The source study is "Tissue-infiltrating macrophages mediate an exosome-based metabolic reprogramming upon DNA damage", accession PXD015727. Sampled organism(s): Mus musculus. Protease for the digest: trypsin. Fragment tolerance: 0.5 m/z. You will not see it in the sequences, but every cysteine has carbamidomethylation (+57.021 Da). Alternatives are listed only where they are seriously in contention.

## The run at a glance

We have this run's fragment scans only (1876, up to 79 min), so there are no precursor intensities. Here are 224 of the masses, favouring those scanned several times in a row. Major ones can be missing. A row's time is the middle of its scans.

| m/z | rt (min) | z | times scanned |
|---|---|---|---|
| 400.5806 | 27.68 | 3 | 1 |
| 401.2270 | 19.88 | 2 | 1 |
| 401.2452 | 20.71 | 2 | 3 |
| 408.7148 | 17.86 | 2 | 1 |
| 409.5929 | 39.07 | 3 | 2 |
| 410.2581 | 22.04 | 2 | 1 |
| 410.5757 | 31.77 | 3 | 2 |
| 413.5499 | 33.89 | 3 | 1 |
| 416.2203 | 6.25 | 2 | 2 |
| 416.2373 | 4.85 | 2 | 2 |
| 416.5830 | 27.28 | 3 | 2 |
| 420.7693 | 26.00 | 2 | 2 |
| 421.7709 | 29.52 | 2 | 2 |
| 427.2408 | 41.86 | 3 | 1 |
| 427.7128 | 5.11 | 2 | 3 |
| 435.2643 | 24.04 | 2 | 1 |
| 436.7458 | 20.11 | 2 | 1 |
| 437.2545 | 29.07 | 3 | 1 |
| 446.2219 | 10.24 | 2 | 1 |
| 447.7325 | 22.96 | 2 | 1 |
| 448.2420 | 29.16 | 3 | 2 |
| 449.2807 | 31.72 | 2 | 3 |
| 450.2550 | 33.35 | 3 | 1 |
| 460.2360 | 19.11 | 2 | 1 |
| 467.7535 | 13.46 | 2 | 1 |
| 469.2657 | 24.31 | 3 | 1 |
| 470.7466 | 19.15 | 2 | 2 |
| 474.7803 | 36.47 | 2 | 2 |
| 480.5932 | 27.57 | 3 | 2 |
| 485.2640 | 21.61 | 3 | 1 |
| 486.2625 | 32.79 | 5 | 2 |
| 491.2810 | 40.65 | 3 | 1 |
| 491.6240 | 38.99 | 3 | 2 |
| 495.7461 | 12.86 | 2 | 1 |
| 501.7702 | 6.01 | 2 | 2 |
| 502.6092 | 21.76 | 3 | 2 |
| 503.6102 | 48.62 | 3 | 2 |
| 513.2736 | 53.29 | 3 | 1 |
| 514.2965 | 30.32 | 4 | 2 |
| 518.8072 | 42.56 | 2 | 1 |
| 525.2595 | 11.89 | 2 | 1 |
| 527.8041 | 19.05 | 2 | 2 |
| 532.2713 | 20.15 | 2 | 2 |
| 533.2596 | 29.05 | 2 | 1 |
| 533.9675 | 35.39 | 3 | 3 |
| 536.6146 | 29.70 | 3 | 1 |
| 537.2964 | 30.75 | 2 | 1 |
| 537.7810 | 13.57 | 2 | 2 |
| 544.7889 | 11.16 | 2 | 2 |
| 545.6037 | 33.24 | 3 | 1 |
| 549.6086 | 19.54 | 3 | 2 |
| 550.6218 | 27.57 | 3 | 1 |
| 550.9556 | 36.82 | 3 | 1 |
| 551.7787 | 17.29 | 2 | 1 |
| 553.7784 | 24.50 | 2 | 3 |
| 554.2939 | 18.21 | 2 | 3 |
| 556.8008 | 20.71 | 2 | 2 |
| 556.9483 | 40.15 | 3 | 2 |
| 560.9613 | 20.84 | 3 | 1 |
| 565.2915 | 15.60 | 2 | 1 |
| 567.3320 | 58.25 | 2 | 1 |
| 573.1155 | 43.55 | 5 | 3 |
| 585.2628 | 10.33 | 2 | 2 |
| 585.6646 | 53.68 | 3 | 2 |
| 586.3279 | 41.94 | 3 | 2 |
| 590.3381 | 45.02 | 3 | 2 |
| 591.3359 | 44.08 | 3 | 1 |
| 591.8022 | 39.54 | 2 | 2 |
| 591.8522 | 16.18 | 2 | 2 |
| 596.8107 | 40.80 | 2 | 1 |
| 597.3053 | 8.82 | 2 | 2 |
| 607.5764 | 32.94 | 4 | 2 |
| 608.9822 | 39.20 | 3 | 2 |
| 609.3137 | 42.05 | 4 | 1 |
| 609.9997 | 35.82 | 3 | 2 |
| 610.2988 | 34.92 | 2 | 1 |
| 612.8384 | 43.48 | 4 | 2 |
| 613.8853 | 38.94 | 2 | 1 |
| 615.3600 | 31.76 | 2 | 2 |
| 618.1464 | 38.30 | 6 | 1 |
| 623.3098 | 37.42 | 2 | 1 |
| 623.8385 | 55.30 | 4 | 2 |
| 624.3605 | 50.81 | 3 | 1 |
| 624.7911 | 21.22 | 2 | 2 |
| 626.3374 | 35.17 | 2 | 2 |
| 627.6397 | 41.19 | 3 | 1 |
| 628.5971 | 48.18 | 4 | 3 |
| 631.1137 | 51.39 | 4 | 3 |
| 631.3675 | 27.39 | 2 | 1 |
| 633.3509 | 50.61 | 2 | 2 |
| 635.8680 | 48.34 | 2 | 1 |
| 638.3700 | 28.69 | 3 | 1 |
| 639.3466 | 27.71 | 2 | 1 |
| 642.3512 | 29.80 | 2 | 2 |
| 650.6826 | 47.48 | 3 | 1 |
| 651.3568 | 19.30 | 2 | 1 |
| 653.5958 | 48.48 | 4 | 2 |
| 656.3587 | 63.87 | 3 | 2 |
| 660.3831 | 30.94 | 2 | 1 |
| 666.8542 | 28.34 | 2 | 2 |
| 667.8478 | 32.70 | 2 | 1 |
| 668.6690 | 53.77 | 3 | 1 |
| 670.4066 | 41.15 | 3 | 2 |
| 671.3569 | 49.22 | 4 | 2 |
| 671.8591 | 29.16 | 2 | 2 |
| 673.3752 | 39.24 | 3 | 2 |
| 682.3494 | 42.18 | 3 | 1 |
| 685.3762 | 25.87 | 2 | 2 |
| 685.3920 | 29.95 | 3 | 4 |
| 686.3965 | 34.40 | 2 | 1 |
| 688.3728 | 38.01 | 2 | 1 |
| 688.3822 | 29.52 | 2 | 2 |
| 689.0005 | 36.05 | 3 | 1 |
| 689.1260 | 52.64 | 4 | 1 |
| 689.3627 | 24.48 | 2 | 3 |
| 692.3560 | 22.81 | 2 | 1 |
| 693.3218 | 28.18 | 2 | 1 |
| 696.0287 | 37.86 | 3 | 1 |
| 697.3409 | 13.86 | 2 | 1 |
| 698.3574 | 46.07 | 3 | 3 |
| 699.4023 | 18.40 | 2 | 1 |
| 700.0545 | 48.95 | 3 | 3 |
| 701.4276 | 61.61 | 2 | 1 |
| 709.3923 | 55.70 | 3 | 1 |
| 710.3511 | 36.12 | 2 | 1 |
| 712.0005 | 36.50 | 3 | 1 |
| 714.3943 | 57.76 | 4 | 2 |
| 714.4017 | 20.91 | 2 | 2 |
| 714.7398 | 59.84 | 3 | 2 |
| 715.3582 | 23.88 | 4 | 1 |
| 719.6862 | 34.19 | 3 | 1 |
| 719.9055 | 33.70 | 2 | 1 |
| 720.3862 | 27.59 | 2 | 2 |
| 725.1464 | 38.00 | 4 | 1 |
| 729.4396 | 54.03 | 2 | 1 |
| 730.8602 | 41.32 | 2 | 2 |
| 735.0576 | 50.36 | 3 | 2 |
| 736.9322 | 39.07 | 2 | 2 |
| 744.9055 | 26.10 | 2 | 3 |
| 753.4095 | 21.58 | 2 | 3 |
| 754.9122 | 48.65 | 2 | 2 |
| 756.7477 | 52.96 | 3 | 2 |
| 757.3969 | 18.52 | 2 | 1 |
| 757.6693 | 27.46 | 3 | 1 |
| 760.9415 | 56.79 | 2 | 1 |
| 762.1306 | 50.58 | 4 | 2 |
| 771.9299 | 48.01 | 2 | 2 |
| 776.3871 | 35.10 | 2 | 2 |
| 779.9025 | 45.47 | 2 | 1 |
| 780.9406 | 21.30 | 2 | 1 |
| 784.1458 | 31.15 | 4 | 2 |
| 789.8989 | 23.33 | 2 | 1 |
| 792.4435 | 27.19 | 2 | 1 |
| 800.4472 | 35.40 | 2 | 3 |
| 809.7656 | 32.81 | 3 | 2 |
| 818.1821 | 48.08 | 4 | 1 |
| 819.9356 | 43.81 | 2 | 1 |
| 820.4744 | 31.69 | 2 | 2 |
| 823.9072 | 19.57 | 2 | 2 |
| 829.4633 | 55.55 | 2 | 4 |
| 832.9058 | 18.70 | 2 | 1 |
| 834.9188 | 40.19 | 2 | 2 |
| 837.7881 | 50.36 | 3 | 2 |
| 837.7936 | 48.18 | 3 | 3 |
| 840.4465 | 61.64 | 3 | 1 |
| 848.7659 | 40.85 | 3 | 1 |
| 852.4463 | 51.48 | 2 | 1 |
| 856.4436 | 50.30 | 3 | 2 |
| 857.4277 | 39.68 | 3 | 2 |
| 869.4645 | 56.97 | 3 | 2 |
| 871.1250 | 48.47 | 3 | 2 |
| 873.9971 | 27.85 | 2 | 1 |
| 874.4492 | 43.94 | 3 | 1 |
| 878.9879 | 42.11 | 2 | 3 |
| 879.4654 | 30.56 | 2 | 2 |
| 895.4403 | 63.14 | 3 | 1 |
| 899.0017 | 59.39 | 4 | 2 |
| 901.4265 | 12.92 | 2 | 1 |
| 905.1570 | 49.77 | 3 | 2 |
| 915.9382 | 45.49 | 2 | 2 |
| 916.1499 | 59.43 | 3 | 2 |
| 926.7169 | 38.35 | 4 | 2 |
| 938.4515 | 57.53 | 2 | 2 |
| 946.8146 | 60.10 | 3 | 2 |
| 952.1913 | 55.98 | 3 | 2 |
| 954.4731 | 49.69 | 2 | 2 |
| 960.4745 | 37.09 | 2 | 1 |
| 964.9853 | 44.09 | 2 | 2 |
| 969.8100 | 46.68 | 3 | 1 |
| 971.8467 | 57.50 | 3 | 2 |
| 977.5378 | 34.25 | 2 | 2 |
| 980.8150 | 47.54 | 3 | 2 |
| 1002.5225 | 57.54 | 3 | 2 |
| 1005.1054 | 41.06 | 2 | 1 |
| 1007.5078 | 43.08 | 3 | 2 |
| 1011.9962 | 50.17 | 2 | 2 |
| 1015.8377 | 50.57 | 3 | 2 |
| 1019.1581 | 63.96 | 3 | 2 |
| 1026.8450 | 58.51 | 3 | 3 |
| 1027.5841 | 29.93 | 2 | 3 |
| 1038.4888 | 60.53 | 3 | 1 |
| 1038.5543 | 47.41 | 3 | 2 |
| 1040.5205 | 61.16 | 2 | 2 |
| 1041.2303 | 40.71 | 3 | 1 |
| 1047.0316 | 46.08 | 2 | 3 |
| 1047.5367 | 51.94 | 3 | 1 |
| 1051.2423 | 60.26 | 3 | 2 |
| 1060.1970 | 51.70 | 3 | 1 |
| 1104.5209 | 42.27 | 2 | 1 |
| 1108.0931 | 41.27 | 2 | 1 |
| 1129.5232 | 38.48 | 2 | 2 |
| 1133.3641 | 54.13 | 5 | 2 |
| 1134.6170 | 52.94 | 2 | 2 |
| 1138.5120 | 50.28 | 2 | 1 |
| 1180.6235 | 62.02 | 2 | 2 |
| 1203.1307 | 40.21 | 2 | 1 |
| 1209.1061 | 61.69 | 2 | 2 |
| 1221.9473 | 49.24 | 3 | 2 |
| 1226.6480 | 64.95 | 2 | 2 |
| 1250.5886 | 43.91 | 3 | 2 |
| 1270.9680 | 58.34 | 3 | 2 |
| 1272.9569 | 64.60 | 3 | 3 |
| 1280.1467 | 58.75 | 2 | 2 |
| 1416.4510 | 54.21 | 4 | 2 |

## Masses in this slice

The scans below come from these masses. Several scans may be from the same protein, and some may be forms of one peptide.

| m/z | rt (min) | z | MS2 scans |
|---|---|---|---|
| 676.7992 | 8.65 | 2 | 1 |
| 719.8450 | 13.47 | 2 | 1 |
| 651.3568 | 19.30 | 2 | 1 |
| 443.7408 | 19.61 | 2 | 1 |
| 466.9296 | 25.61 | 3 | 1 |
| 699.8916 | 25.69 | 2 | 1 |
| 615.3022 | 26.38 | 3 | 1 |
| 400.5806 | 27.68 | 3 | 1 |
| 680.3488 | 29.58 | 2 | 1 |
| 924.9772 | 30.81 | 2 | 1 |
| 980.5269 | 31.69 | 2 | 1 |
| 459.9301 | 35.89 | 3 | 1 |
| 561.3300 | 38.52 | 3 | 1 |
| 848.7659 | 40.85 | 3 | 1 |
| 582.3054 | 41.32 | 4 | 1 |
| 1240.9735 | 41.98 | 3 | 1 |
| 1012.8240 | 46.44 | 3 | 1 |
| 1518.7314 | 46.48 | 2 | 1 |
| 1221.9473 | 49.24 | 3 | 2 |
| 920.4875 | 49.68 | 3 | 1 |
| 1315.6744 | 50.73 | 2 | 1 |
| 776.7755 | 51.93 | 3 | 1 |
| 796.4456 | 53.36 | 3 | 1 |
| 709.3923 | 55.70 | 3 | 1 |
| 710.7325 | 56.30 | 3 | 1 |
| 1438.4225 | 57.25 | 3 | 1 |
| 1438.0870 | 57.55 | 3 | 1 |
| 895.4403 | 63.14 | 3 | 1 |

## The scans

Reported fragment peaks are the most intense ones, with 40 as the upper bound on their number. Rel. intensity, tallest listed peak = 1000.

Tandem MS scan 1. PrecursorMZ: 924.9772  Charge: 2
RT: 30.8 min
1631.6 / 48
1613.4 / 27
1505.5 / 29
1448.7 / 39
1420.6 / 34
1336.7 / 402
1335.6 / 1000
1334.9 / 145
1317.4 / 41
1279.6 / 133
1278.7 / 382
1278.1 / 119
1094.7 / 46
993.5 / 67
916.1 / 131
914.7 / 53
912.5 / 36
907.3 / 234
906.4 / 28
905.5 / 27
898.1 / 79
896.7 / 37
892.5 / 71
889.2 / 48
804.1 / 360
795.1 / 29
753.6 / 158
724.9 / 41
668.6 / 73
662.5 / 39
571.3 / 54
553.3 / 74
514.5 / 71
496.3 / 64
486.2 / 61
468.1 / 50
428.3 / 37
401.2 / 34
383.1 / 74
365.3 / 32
Peaks accounted for: b4-H2O 383.1, b4 401.2, b5-H2O 496.3, b5 514.5, b6-H2O 553.3, b6 571.3, y6 662.5, y14(2+) 724.9, y15(2+) 753.6, y16-H2O(2+) 795.1, y16(2+) 804.1, y8 892.5, p-H2O(2+) 916.1, y9 993.5, y10 1094.7, y12 1278.7, y12+i 1279.6, y13 1335.6, y13+i 1336.7, y14 1448.7
Ranked matches:
- EITGIGPSTTTETETIAK [almost certain, 99%]

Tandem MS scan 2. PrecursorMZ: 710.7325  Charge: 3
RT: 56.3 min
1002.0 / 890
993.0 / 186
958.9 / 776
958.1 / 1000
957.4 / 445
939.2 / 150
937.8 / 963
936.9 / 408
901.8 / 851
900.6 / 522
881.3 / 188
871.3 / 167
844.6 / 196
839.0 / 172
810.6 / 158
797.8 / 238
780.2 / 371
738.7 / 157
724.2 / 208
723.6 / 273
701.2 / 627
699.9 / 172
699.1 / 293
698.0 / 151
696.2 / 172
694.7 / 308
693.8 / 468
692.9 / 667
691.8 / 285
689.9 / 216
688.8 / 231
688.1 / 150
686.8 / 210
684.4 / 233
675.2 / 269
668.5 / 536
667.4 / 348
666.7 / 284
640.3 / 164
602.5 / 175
Peaks accounted for: y10(2+) or b11(2+) 602.5, b12(2+) or y11(2+) 666.7, y12(2+) 723.6, y13(2+) 780.2, y15(2+) 901.8, y16(2+) 936.9, y17(2+) 1002.0
Ranked matches:
- GAEADQIIEYLKQQVALLK [highly likely, 90%]

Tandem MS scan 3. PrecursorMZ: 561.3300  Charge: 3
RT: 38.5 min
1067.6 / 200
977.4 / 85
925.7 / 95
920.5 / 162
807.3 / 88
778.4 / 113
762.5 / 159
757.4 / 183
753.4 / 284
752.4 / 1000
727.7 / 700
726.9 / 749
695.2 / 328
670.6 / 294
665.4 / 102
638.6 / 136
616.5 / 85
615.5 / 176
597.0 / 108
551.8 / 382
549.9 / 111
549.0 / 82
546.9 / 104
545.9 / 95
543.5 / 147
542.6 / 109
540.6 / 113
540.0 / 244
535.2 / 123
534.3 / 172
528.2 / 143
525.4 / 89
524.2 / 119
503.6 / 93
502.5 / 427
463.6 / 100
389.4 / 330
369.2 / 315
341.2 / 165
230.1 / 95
Peaks accounted for: b2 230.1, y4 389.4, y8(2+) 463.6, y5 502.5, y5+i 503.6, b9(2+) 534.3, y11(2+) 597.0, y6 615.5, y6+i 616.5, b11-H2O(2+) 638.6, y12(2+) 670.6, y13(2+) 726.9, b7 757.4, y7 762.5, b8 920.5, y8 925.7, b9 1067.6
Ranked matches:
- TKIM[Oxidation]APVYFILGGKK [almost certain, 99%]

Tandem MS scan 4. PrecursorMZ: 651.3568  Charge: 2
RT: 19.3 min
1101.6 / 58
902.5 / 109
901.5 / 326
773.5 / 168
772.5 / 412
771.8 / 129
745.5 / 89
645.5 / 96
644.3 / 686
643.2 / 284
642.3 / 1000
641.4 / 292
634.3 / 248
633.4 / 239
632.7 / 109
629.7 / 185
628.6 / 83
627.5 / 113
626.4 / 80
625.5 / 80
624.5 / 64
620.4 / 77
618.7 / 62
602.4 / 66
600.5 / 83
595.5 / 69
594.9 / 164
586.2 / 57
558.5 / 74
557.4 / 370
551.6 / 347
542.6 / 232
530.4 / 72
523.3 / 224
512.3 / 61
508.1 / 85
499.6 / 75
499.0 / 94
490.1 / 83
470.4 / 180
Peaks accounted for: y4 470.4, y9-H2O(2+) 499.0, y9(2+) 508.1, b5-H2O 512.3, b5 530.4, y10(2+) 551.6, y5 557.4, y5+i 558.5, y11(2+) 594.9, y6-H2O 626.4, b6-NH3 641.4, p-H2O(2+) 642.3, y6 644.3, b7 745.5, y7 772.5, y7+i 773.5, y8 901.5, y8+i 902.5, y10 1101.6
Ranked matches:
- LSSLEKSSPTPR [almost certain, 99%]

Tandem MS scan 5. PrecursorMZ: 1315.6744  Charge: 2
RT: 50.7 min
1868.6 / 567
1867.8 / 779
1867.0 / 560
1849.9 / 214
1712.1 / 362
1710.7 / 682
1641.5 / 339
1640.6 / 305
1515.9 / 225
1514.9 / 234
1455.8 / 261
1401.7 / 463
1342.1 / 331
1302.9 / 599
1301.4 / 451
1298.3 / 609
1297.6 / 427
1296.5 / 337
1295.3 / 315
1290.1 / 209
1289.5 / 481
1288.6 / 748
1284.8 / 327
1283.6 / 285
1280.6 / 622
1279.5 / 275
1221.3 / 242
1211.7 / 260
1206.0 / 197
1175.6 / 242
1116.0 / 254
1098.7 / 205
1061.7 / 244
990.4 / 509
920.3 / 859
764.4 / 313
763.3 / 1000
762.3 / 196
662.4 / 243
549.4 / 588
Peaks accounted for: y5 549.4, y6 662.4, b6 762.3, y7 763.3, y7+i 764.4, b8 920.3, y10 990.4, y22-H2O(2+) 1098.7, y12 1175.6, y24(2+) 1221.3, y13 1288.6, y13+i 1289.5, y14 1401.7, b13 1455.8, y15 1514.9, y15+i 1515.9, b15 1640.6, b15+i 1641.5, y17 1710.7, b18-H2O 1849.9, b18 1867.8, b18+i 1868.6
Ranked matches:
- [Acetyl]-M[Oxidation]NITDEGTPVLILNAGGITLGTESR [almost certain, 99%]

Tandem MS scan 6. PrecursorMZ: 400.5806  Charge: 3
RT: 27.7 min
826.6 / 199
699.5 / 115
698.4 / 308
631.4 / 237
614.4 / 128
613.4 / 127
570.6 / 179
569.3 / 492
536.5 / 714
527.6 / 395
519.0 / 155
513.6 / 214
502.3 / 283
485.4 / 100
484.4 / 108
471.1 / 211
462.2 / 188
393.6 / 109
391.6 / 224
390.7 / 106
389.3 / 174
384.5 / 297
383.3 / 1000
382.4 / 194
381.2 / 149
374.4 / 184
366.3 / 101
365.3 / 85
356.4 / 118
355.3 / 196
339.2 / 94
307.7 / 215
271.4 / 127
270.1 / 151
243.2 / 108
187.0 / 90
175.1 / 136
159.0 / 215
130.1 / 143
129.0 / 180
Peaks accounted for: y1-H2O or a1 129.0, imm W 159.0, b2 270.1, a3 355.3, b3-H2O 365.3, b3-NH3 366.3, y3 374.4, b3 383.3, b3+i 384.5, b7(2+) 471.1, y4 502.3, b8(2+) 527.6, b4 569.3, y5 631.4, b5 698.4, b5+i 699.5, b6 826.6
Ranked matches:
- RLIWEKNLK [almost certain, 99%]

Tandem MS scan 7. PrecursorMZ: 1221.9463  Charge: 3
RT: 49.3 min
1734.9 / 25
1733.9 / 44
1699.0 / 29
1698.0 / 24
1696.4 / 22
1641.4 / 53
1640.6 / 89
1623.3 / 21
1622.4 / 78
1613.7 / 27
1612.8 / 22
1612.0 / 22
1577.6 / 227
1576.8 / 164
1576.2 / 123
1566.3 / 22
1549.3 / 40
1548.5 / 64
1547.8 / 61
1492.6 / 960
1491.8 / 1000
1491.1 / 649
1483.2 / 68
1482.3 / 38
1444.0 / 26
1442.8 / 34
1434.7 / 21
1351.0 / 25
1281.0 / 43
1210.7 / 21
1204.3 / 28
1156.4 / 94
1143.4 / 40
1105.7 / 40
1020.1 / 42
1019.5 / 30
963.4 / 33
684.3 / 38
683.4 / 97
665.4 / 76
Peaks accounted for: b8-H2O 665.4, b8 683.4, b8+i 684.3, y8 963.4, y19(2+) 1019.5, y10 1105.7, b27(2+) 1351.0, y13 1434.7, y26(2+) 1442.8, y27-H2O(2+) 1482.3, y27(2+) 1491.1, y28(2+) 1547.8, y29(2+) 1576.8, y30(2+) 1612.0, y31(2+) 1640.6, y32(2+) 1698.0
Ranked matches:
- VVADGAGLPGEEWVFVSSKDADLTDAAQTQALFQK [highly likely, 90%]

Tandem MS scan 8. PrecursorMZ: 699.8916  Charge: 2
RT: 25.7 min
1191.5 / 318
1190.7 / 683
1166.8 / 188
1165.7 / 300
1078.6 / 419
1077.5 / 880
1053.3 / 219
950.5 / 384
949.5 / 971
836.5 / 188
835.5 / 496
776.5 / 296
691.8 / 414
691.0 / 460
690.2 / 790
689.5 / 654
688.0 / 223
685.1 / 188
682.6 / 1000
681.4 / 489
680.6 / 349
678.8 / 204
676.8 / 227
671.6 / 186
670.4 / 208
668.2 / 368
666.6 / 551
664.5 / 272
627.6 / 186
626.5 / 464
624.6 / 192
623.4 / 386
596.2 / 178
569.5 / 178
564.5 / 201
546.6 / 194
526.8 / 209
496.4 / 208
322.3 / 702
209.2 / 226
Peaks accounted for: b2 209.2, b3 322.3, b9(2+) 526.8, b5 564.5, y10(2+) 596.2, y5 623.4, y11(2+) 664.5, p-NH3(2+) 691.8, b7 776.5, y7 835.5, y7+i 836.5, y8 949.5, y8+i 950.5, y9 1077.5, y9+i 1078.6, b10 1165.7, b10+i 1166.8, y10 1190.7, y10+i 1191.5
Ranked matches:
- AHIKNPDYILSK [almost certain, 99%]

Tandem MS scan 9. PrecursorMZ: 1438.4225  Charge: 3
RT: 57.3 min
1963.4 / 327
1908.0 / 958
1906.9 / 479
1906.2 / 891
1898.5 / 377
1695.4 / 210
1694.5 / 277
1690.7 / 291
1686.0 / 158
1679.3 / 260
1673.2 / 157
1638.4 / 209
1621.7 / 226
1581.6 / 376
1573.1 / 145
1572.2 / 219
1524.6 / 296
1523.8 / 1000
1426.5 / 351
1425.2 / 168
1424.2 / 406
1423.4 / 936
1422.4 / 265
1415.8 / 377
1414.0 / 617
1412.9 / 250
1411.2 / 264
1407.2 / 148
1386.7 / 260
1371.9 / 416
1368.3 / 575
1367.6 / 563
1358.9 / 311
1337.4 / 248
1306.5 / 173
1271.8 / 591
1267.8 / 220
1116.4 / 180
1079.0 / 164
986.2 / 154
Peaks accounted for: b12 1267.8, y24(2+) 1367.6, y37(3+) 1371.9, y12-NH3 1386.7, y27(2+) 1523.8, y28(2+) 1581.6, y30(2+) 1694.5, y34(2+) 1906.9, y35(2+) 1963.4
Ranked matches:
- ISTSLPVLDLIDAIQPGSINYDLLKTEN[Deamidated]LDDEEKLNNAK [less likely, 15%]
- ISTSLPVLDLIDAIQPGSINYDLLKTENLDDEEKLN[Deamidated]NAK [less likely, 15%]
- ISTSLPVLDLIDAIQPGSINYDLLKTENLDDEEKLNN[Deamidated]AK [less likely, 10%]
- ISTSLPVLDLIDAIQPGSIN[Deamidated]YDLLKTENLDDEEKLNNAK [less likely, 10%]

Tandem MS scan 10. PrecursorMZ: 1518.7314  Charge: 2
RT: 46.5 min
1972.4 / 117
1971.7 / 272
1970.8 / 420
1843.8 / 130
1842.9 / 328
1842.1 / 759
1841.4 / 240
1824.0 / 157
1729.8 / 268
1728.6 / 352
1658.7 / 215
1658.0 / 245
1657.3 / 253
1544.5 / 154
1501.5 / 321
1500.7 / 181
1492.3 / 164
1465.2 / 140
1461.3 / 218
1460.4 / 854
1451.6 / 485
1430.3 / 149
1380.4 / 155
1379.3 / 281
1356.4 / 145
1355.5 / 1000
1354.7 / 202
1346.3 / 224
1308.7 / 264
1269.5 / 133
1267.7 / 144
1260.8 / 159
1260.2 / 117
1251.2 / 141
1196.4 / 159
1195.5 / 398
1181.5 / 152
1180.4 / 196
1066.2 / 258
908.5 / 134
Peaks accounted for: y10 1066.2, b12 1180.4, b12+i 1181.5, y11 1195.5, y11+i 1196.4, b26(2+) 1355.5, y13 1379.3, y13+i 1380.4, b14 1430.3, b28(2+) 1460.4, y14 1492.3, b15 1544.5, b17 1728.6, b19 1970.8
Ranked matches:
- IVTSTYKGGTGDSYNLAIESACTFGDPIV [highly likely, 90%]

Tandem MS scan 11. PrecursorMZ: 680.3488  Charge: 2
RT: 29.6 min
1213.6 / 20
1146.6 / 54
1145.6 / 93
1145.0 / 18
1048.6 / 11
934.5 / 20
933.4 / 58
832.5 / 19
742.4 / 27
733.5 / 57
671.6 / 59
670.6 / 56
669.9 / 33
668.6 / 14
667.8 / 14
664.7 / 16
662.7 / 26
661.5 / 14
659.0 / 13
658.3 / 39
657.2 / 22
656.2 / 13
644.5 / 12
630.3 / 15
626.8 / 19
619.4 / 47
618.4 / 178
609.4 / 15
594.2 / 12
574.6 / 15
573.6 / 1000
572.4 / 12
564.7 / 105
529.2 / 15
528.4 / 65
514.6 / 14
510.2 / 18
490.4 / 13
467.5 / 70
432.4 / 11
Peaks accounted for: y7(2+) 467.5, b5 528.4, b5+i 529.2, y9-H2O(2+) or y9-NH3(2+) 564.7, y9(2+) 573.6, y4 618.4, y4+i 619.4, p-H2O(2+) 671.6, y5 733.5, b7 742.4, y7 933.4, y7+i 934.5, y9 1145.6, y9+i 1146.6
Ranked matches:
- TLPDTVDWREK [almost certain, 99%]

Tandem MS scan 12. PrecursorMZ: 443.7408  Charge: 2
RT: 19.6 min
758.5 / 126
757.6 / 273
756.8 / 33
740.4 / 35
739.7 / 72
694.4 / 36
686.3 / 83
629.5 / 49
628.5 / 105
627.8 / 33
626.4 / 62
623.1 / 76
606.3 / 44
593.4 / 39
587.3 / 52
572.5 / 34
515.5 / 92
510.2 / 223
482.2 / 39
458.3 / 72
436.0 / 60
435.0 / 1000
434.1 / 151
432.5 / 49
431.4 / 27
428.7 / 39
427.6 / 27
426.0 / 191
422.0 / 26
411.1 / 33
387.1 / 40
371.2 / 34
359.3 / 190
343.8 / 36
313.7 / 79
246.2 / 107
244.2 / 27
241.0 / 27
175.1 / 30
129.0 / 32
Peaks accounted for: p-H2O(2+) 435.0, b4 515.5, y5-NH3 626.4, y6 757.6, y6+i 758.5
Ranked matches:
- ENRDPKK [less likely, 35%]
- KQGNWPR via the M+1 peak [less likely, 10%]

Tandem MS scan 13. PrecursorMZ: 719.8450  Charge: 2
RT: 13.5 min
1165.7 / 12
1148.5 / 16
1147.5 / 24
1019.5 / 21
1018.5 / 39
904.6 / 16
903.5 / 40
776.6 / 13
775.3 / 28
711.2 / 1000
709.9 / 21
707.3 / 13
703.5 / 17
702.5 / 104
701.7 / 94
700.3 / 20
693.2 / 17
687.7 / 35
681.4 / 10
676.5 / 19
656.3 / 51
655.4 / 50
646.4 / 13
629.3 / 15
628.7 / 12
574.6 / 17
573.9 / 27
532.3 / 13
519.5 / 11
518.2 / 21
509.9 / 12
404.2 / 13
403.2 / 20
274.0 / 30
Peaks accounted for: y2 274.0, b4-H2O 518.2, y9(2+) 573.9, y10(2+) 655.4, p-H2O(2+) 711.2, y6 775.3, y7 903.5, y7+i 904.6, b9-H2O 1147.5
Ranked matches:
- EYKDKNEEEVR [almost certain, 99%]

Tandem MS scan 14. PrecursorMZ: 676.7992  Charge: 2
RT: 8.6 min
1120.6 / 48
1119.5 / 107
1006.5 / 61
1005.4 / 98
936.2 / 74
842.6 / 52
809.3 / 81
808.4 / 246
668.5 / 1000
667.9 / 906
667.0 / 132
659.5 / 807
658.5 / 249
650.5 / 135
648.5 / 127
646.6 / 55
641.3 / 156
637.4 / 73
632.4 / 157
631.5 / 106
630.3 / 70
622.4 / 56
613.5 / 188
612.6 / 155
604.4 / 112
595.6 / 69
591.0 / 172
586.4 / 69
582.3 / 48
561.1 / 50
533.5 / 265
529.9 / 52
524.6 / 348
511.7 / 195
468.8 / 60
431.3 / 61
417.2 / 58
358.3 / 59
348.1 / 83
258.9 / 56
Peaks accounted for: y3 348.1, b4 417.2, y7(2+) 468.8, y8-H2O(2+) 524.6, y8(2+) 533.5, y9(2+) 591.0, y5-H2O 630.3, y10-H2O(2+) 632.4, y10(2+) 641.3, y5 648.5, p-H2O(2+) 667.9, y6 808.4, y6+i 809.3, b8 1005.4, b8+i 1006.5, b9 1119.5, b9+i 1120.6
Ranked matches:
- ATDEKCHYNSK [almost certain, 99%]

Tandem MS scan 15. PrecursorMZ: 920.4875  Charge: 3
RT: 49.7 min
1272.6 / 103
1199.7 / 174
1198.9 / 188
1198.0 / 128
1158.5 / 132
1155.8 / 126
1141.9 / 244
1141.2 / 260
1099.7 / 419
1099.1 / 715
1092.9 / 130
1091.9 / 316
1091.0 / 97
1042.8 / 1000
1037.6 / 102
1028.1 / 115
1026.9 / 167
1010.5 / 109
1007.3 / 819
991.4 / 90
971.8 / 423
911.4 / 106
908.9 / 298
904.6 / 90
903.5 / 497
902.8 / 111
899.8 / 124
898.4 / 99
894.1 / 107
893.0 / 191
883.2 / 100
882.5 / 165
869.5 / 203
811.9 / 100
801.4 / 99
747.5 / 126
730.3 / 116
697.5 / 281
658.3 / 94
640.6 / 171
Peaks accounted for: b6-H2O 658.3, b7-NH3 730.3, b7 747.5, b8-NH3 or y15(2+) 801.4, y18(2+) 971.8, y19(2+) 1007.3, b20(2+) 1037.6, y20(2+) 1042.8, y21(2+) 1099.1, y22(2+) 1155.8, b12 or y24(2+) 1272.6
Ranked matches:
- NTM[Oxidation]SLLAANNLLAGLRGEAM[Oxidation]PSELKL [highly likely, 90%]

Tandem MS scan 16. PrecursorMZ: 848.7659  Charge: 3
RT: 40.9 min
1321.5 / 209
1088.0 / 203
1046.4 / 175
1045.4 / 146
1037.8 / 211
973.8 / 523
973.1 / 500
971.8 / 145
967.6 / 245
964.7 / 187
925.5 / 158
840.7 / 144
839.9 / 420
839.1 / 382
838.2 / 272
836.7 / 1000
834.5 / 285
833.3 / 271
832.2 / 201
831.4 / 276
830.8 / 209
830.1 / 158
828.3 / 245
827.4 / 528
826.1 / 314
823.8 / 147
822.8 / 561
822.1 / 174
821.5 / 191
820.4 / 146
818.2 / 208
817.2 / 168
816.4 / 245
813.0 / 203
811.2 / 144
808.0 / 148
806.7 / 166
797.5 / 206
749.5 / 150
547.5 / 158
Peaks accounted for: y6-H2O 820.4, y6-NH3 821.5, y7 925.5, y18(2+) 973.1, y8-NH3 1045.4, y20(2+) 1088.0
Ranked matches:
- EAVATKGPVSVGIDASHSSFFFYK [about even, 60%]

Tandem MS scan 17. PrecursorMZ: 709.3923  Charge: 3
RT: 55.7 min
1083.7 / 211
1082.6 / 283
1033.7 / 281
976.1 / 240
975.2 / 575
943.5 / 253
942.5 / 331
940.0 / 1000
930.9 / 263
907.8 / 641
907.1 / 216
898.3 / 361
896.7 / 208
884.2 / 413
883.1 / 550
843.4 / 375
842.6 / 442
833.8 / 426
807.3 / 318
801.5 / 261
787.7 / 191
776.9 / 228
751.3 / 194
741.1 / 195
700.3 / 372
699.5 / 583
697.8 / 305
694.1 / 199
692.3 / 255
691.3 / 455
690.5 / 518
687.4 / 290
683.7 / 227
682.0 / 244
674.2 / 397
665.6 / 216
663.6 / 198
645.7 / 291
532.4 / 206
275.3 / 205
Peaks accounted for: y2 275.3, y5 532.4, y6 645.7, b11(2+) or y12-H2O(2+) 663.6, y8 801.5, y14(2+) 807.3, b15(2+) 833.8, y15(2+) 842.6, b8 896.7, y16(2+) 907.1, y9 930.9, y17(2+) 942.5, b9 1082.6, b9+i 1083.7
Ranked matches:
- [Acetyl]-SLAEAIRLWNEGVLAADKK [almost certain, 99%]

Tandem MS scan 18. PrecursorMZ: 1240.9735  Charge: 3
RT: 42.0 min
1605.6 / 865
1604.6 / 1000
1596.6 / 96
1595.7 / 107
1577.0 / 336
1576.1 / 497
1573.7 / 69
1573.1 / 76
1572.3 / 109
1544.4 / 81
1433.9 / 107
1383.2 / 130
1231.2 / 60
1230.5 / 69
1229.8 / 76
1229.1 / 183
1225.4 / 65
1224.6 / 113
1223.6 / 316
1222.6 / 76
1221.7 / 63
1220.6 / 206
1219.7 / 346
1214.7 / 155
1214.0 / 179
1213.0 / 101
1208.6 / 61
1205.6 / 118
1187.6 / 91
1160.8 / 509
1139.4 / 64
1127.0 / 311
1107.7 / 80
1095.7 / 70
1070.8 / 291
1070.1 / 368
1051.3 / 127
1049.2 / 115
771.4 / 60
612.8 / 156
Peaks accounted for: y12(2+) 612.8, y7 771.4, y30(3+) 1070.1, y10 1095.7, y31(3+) 1107.7, y32(3+) 1127.0, b12 1187.6, y12-H2O 1205.6, y12 1223.6, y12+i 1224.6, y25(2+) 1383.2, y29(2+) 1576.1, y30-H2O(2+) or y30-NH3(2+) 1595.7, y30(2+) 1604.6
Ranked matches:
- EITGIGPSTTTETETIAKYEIM[Oxidation]DGAPVKGESIPIR [about even, 60%]

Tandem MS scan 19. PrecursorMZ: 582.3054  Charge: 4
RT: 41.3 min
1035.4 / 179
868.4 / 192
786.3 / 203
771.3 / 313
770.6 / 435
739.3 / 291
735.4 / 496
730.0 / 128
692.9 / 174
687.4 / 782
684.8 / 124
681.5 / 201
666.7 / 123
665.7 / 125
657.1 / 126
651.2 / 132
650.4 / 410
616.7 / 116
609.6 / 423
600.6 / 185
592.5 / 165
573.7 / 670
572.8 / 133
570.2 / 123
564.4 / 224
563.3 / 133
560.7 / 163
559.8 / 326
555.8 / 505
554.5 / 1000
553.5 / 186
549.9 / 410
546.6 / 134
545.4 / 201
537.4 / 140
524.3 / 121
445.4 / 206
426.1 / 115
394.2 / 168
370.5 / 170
Peaks accounted for: y6(2+) 370.5, b7(2+) 394.2, y4 445.4, b5 537.4, y14(3+) 559.8, y5 592.5, b11(2+) 609.6, y16(3+) 616.7, b6 650.4, b6+i 651.2, y11(2+) 684.8, y18(3+) 692.9, b13(2+) 730.0, y12(2+) 735.4, y6 739.3, y13(2+) 770.6, y7 868.4
Ranked matches:
- [Acetyl]-AHQTGIHATEELKEFFAKAR [almost certain, 99%]

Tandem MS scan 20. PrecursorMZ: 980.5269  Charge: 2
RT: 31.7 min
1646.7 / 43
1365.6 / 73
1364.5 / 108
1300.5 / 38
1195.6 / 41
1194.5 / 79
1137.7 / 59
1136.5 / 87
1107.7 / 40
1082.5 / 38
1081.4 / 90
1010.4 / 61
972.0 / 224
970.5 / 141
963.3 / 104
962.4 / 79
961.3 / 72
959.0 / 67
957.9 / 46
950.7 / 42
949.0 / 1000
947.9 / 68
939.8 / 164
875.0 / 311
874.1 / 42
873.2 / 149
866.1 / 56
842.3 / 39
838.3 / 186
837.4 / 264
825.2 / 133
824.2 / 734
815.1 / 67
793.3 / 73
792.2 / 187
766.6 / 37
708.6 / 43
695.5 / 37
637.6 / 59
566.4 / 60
Peaks accounted for: y7 695.5, y8 824.2, y8+i 825.2, b10 950.7, y10 1010.4, y11 1081.4, y11+i 1082.5, b12 1136.5, y12 1194.5, y12+i 1195.6, y14 1364.5, y14+i 1365.6, y17 1646.7
Ranked matches:
- IVTPGKGILAADESVGSM[Oxidation]AK [highly likely, 90%]

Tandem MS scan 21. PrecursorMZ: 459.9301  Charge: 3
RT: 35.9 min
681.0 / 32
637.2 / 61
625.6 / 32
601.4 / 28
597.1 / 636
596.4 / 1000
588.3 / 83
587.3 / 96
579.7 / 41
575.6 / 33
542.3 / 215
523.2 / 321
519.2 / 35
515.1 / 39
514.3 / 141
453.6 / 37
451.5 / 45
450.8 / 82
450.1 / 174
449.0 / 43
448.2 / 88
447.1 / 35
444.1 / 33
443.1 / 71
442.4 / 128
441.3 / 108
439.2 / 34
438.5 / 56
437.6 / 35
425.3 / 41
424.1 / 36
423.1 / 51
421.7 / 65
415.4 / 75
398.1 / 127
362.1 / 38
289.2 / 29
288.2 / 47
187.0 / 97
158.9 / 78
Peaks accounted for: b2 187.0, y10(3+) 398.1, y9-NH3(2+) or y9-H2O(2+) 514.3, y9(2+) 523.2, y10-H2O(2+) 587.3, y10(2+) 596.4
Ranked matches:
- DAFQALEKLSKK [highly likely, 90%]

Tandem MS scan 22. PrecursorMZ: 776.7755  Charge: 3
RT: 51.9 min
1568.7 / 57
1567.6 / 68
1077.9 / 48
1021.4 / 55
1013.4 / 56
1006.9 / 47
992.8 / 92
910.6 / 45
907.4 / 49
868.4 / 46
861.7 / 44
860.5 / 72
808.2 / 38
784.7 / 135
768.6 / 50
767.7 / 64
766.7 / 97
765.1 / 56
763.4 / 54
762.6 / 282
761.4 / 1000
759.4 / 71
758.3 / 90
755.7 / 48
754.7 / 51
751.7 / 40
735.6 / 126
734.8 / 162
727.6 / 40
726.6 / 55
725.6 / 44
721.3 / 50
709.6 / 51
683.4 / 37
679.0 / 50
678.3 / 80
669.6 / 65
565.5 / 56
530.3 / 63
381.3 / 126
Peaks accounted for: y7(2+) 381.3, y5 565.5, b13(2+) 678.3, b14(2+) 734.8, y7 761.4, y7+i 762.6, b15(2+) 784.7, y8 860.5, b19(2+) 992.8, b21(2+) 1077.9
Ranked matches:
- SIQLDGLVWGASKLVPVGYGIR [highly likely, 90%]

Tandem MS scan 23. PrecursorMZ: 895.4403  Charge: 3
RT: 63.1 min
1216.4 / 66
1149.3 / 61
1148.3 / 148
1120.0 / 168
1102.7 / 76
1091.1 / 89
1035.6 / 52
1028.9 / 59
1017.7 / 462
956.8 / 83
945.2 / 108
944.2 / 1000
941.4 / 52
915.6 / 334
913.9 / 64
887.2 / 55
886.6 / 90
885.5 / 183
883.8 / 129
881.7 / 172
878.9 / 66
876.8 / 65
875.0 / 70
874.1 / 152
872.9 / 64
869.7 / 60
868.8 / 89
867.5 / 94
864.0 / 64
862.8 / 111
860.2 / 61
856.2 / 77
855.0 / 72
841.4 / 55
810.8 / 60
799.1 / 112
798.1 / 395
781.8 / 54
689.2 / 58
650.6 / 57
Peaks accounted for: b7 798.1, b7+i 799.1, b15(2+) 841.4, b16(2+) 876.8, y16(2+) 915.6, y17(2+) 944.2, y18(2+) 1017.7, y19(2+) 1091.1, y20(2+) 1120.0, y21(2+) 1148.3
Ranked matches:
- [Acetyl]-SFLGGFFGPICEIDVALNDGETRK [highly likely, 90%]

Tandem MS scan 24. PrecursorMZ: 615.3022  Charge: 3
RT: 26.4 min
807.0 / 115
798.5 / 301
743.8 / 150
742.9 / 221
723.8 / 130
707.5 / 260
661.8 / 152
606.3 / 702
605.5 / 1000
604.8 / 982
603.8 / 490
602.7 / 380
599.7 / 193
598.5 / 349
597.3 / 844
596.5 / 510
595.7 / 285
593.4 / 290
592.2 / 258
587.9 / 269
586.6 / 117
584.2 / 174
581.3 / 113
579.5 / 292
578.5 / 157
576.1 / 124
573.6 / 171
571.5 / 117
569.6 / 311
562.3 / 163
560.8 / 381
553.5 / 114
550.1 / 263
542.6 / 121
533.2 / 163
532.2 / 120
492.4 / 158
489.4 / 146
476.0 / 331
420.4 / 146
Peaks accounted for: b10(2+) 476.0, y11(2+) 569.6, b8 707.5, b15(2+) 742.9, b17(2+) 807.0
Ranked matches:
- ALGGFGFGSRAFMGQGAGR [less likely, 30%]

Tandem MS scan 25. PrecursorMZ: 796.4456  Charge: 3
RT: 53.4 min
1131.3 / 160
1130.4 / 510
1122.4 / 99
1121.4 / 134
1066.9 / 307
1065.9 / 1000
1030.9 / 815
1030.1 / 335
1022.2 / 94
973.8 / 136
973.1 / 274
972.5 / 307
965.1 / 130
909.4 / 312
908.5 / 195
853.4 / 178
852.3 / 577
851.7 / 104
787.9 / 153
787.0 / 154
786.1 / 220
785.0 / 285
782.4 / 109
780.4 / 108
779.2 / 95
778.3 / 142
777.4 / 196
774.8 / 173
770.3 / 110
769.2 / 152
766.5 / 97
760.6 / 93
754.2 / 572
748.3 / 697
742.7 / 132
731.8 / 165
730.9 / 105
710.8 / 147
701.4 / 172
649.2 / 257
Compared with scan 2, the neutral mass is about 257.14 Da heavier. Moved by the same mass, divided by the ion's charge: that scan's y12(2+) to 852.3 (y14(2+) here), y13(2+) to 908.5 (y15(2+) here), y15(2+) to 1030.1 (y17(2+) here), y16(2+) to 1065.9 (y18(2+) here), y17(2+) to 1130.4 (y19(2+) here).
Peaks accounted for: y6 701.4, y12(2+) or b13(2+) 730.9, y19(3+) 754.2, b8-H2O 780.4, y14(2+) 852.3, y15(2+) 908.5, b9-H2O 909.4, y16(2+) 972.5, y17(2+) 1030.1, y18(2+) 1065.9, b20(2+) or y19-H2O(2+) 1121.4, y19(2+) 1130.4
Ranked matches:
- GAEADQIIEYLKQQVALLKEK [almost certain, 99%]

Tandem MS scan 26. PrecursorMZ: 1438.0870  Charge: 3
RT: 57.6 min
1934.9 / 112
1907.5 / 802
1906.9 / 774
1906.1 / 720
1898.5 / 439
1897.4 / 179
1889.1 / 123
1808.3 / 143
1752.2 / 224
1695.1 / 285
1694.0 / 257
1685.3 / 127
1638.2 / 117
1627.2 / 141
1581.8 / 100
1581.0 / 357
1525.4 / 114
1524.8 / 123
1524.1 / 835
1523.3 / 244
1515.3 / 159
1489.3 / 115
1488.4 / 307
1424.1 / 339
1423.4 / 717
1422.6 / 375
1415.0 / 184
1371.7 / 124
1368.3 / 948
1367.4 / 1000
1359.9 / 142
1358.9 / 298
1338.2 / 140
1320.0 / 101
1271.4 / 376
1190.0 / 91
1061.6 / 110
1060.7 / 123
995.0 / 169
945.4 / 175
Peaks accounted for: y8 945.4, y9 1060.7, y20(2+) 1190.0, y24(2+) 1367.4, y37(3+) 1371.7, y27(2+) 1523.3, y28(2+) 1581.0, b30(2+) 1627.2, y30(2+) 1694.0, y32(2+) 1808.3, y34(2+) 1906.1
Ranked matches:
- ISTSLPVLDLIDAIQPGSINYDLLKTENLDDEEKLNNAK [about even, 60%]

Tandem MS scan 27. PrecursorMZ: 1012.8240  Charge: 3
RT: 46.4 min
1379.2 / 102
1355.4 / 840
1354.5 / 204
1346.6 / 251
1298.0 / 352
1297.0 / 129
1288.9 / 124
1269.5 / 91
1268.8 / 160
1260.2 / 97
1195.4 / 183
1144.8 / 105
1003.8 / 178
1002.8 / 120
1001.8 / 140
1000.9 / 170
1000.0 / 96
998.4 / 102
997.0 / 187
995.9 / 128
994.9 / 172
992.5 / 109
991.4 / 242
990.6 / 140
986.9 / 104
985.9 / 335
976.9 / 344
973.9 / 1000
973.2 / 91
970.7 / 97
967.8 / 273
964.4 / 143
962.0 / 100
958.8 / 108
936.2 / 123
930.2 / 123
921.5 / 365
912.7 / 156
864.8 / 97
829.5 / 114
Peaks accounted for: b16(2+) 829.5, b17(2+) 864.8, b18(2+) 921.5, b19-H2O(2+) 976.9, b19(2+) 985.9, b10-H2O 990.6, b10-NH3 991.4, b10-NH3+i 992.5, y11 1195.4, b25(2+) 1298.0, b26(2+) 1355.4
Ranked matches:
- IVTSTYKGGTGDSYNLAIESACTFGDPIV [highly likely, 90%]

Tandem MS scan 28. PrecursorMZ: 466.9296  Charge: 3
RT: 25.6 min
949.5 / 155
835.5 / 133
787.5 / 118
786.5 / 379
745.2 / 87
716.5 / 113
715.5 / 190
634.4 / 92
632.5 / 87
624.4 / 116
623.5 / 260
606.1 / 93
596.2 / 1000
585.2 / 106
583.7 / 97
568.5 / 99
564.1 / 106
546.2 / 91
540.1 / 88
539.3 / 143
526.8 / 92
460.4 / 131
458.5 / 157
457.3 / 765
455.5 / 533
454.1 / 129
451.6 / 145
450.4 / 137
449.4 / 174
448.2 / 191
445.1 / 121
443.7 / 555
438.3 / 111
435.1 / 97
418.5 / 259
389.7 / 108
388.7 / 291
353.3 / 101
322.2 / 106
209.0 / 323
The same neutral mass as scan 8, at another charge and at about the same time. Shared peaks include that scan's b2, b3, b9(2+), y5, y7, y8 and y10(2+).
Peaks accounted for: b2 209.0, b3 322.2, b7(2+) 388.7, y7(2+) 418.5, y11(3+) 443.7, y4 460.4, b9(2+) 526.8, y9(2+) 539.3, b10(2+) 583.7, y10(2+) 596.2, y5 623.5, y5+i 624.4, y7 835.5, y8 949.5
Ranked matches:
- AHIKNPDYILSK [almost certain, 99%]

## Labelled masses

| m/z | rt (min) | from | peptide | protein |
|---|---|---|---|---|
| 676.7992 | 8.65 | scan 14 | ATDEKCHYNSK | Ctss |
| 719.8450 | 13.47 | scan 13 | EYKDKNEEEVR | Ctss |
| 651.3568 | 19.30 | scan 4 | LSSLEKSSPTPR | Eef1d |
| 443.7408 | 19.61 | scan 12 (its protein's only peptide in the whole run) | ENRDPKK (only a guess) | Fam90a1b, if the peptide is right (rests on one peptide) |
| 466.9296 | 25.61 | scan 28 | AHIKNPDYILSK | Slfn1 |
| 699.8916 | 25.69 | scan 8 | AHIKNPDYILSK | Slfn1 |
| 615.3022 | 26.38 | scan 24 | ALGGFGFGSRAFMGQGAGR (only a guess) | - |
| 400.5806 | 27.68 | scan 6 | RLIWEKNLK | Ctss (or a close relative) |
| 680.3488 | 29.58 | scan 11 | TLPDTVDWREK | Ctss |
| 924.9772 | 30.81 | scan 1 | EITGIGPSTTTETETIAK | Vps26a |
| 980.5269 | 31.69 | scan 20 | IVTPGKGILAADESVGSM[Oxidation]AK | Aldoc |
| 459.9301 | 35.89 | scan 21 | DAFQALEKLSKK | Twf1 |
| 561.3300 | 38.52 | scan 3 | TKIM[Oxidation]APVYFILGGKK | Asah1 |
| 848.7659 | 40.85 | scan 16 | EAVATKGPVSVGIDASHSSFFFYK (uncertain) | Ctss, if the peptide is right |
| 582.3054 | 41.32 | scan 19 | [Acetyl]-AHQTGIHATEELKEFFAKAR | Twf2 |
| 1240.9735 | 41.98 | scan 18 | EITGIGPSTTTETETIAKYEIM[Oxidation]DGAPVKGESIPIR (uncertain) | Vps26a, if the peptide is right |
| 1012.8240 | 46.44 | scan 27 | IVTSTYKGGTGDSYNLAIESACTFGDPIV | Ctsz |
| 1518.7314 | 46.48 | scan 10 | IVTSTYKGGTGDSYNLAIESACTFGDPIV | Ctsz |
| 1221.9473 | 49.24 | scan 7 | VVADGAGLPGEEWVFVSSKDADLTDAAQTQALFQK | Gfus |
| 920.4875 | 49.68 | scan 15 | NTM[Oxidation]SLLAANNLLAGLRGEAM[Oxidation]PSELKL | Grhpr |
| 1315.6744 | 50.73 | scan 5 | [Acetyl]-M[Oxidation]NITDEGTPVLILNAGGITLGTESR | Slfn1 |
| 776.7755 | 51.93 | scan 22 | SIQLDGLVWGASKLVPVGYGIR | Eef1d |
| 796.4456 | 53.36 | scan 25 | GAEADQIIEYLKQQVALLKEK | Aimp1 |
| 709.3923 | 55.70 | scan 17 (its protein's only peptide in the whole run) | [Acetyl]-SLAEAIRLWNEGVLAADKK | Ncf2 (rests on one peptide) |
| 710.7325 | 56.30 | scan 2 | GAEADQIIEYLKQQVALLK | Aimp1 |
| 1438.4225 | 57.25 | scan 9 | ISTSLPVLDLIDAIQPGSINYDLLKTEN[Deamidated]LDDEEKLNNAK (only a guess) | Lcp1, if the peptide is right |
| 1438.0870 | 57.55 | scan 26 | ISTSLPVLDLIDAIQPGSINYDLLKTENLDDEEKLNNAK (uncertain) | Lcp1, if the peptide is right |
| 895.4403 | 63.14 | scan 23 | [Acetyl]-SFLGGFFGPICEIDVALNDGETRK | Vps26a |

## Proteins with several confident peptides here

- Scans 1 and 23: 2 peptides of Vacuolar protein sorting-associated protein 26A (Vps26a, P40336). These scans cover residues 2-25 and 215-232 of its 327 residues. Scan 18 may belong here too.
- Scans 2 and 25: 2 peptides of Aminoacyl tRNA synthase complex-interacting multifunctional protein 1 (Aimp1, P31230). These scans cover residues 15-35 of its 310 residues.
- Scans 4 and 22: 2 peptides of Elongation factor 1-delta (Eef1d, P57776). These scans cover residues 112-123 and 220-241 of its 281 residues.
- Scans 5, 8 and 28: 2 peptides of Schlafen family member 1 (Slfn1, Q9Z0I7). These scans cover residues 1-25 and 57-68 of its 337 residues.
- Scans 6, 11, 13 and 14: 4 peptides of Cathepsin S (Ctss, O70370). These scans cover residues 46-65, 122-132 and 217-227 of its 340 residues. 1 of the peptides could also come from a close relative. Scan 16 may belong here too.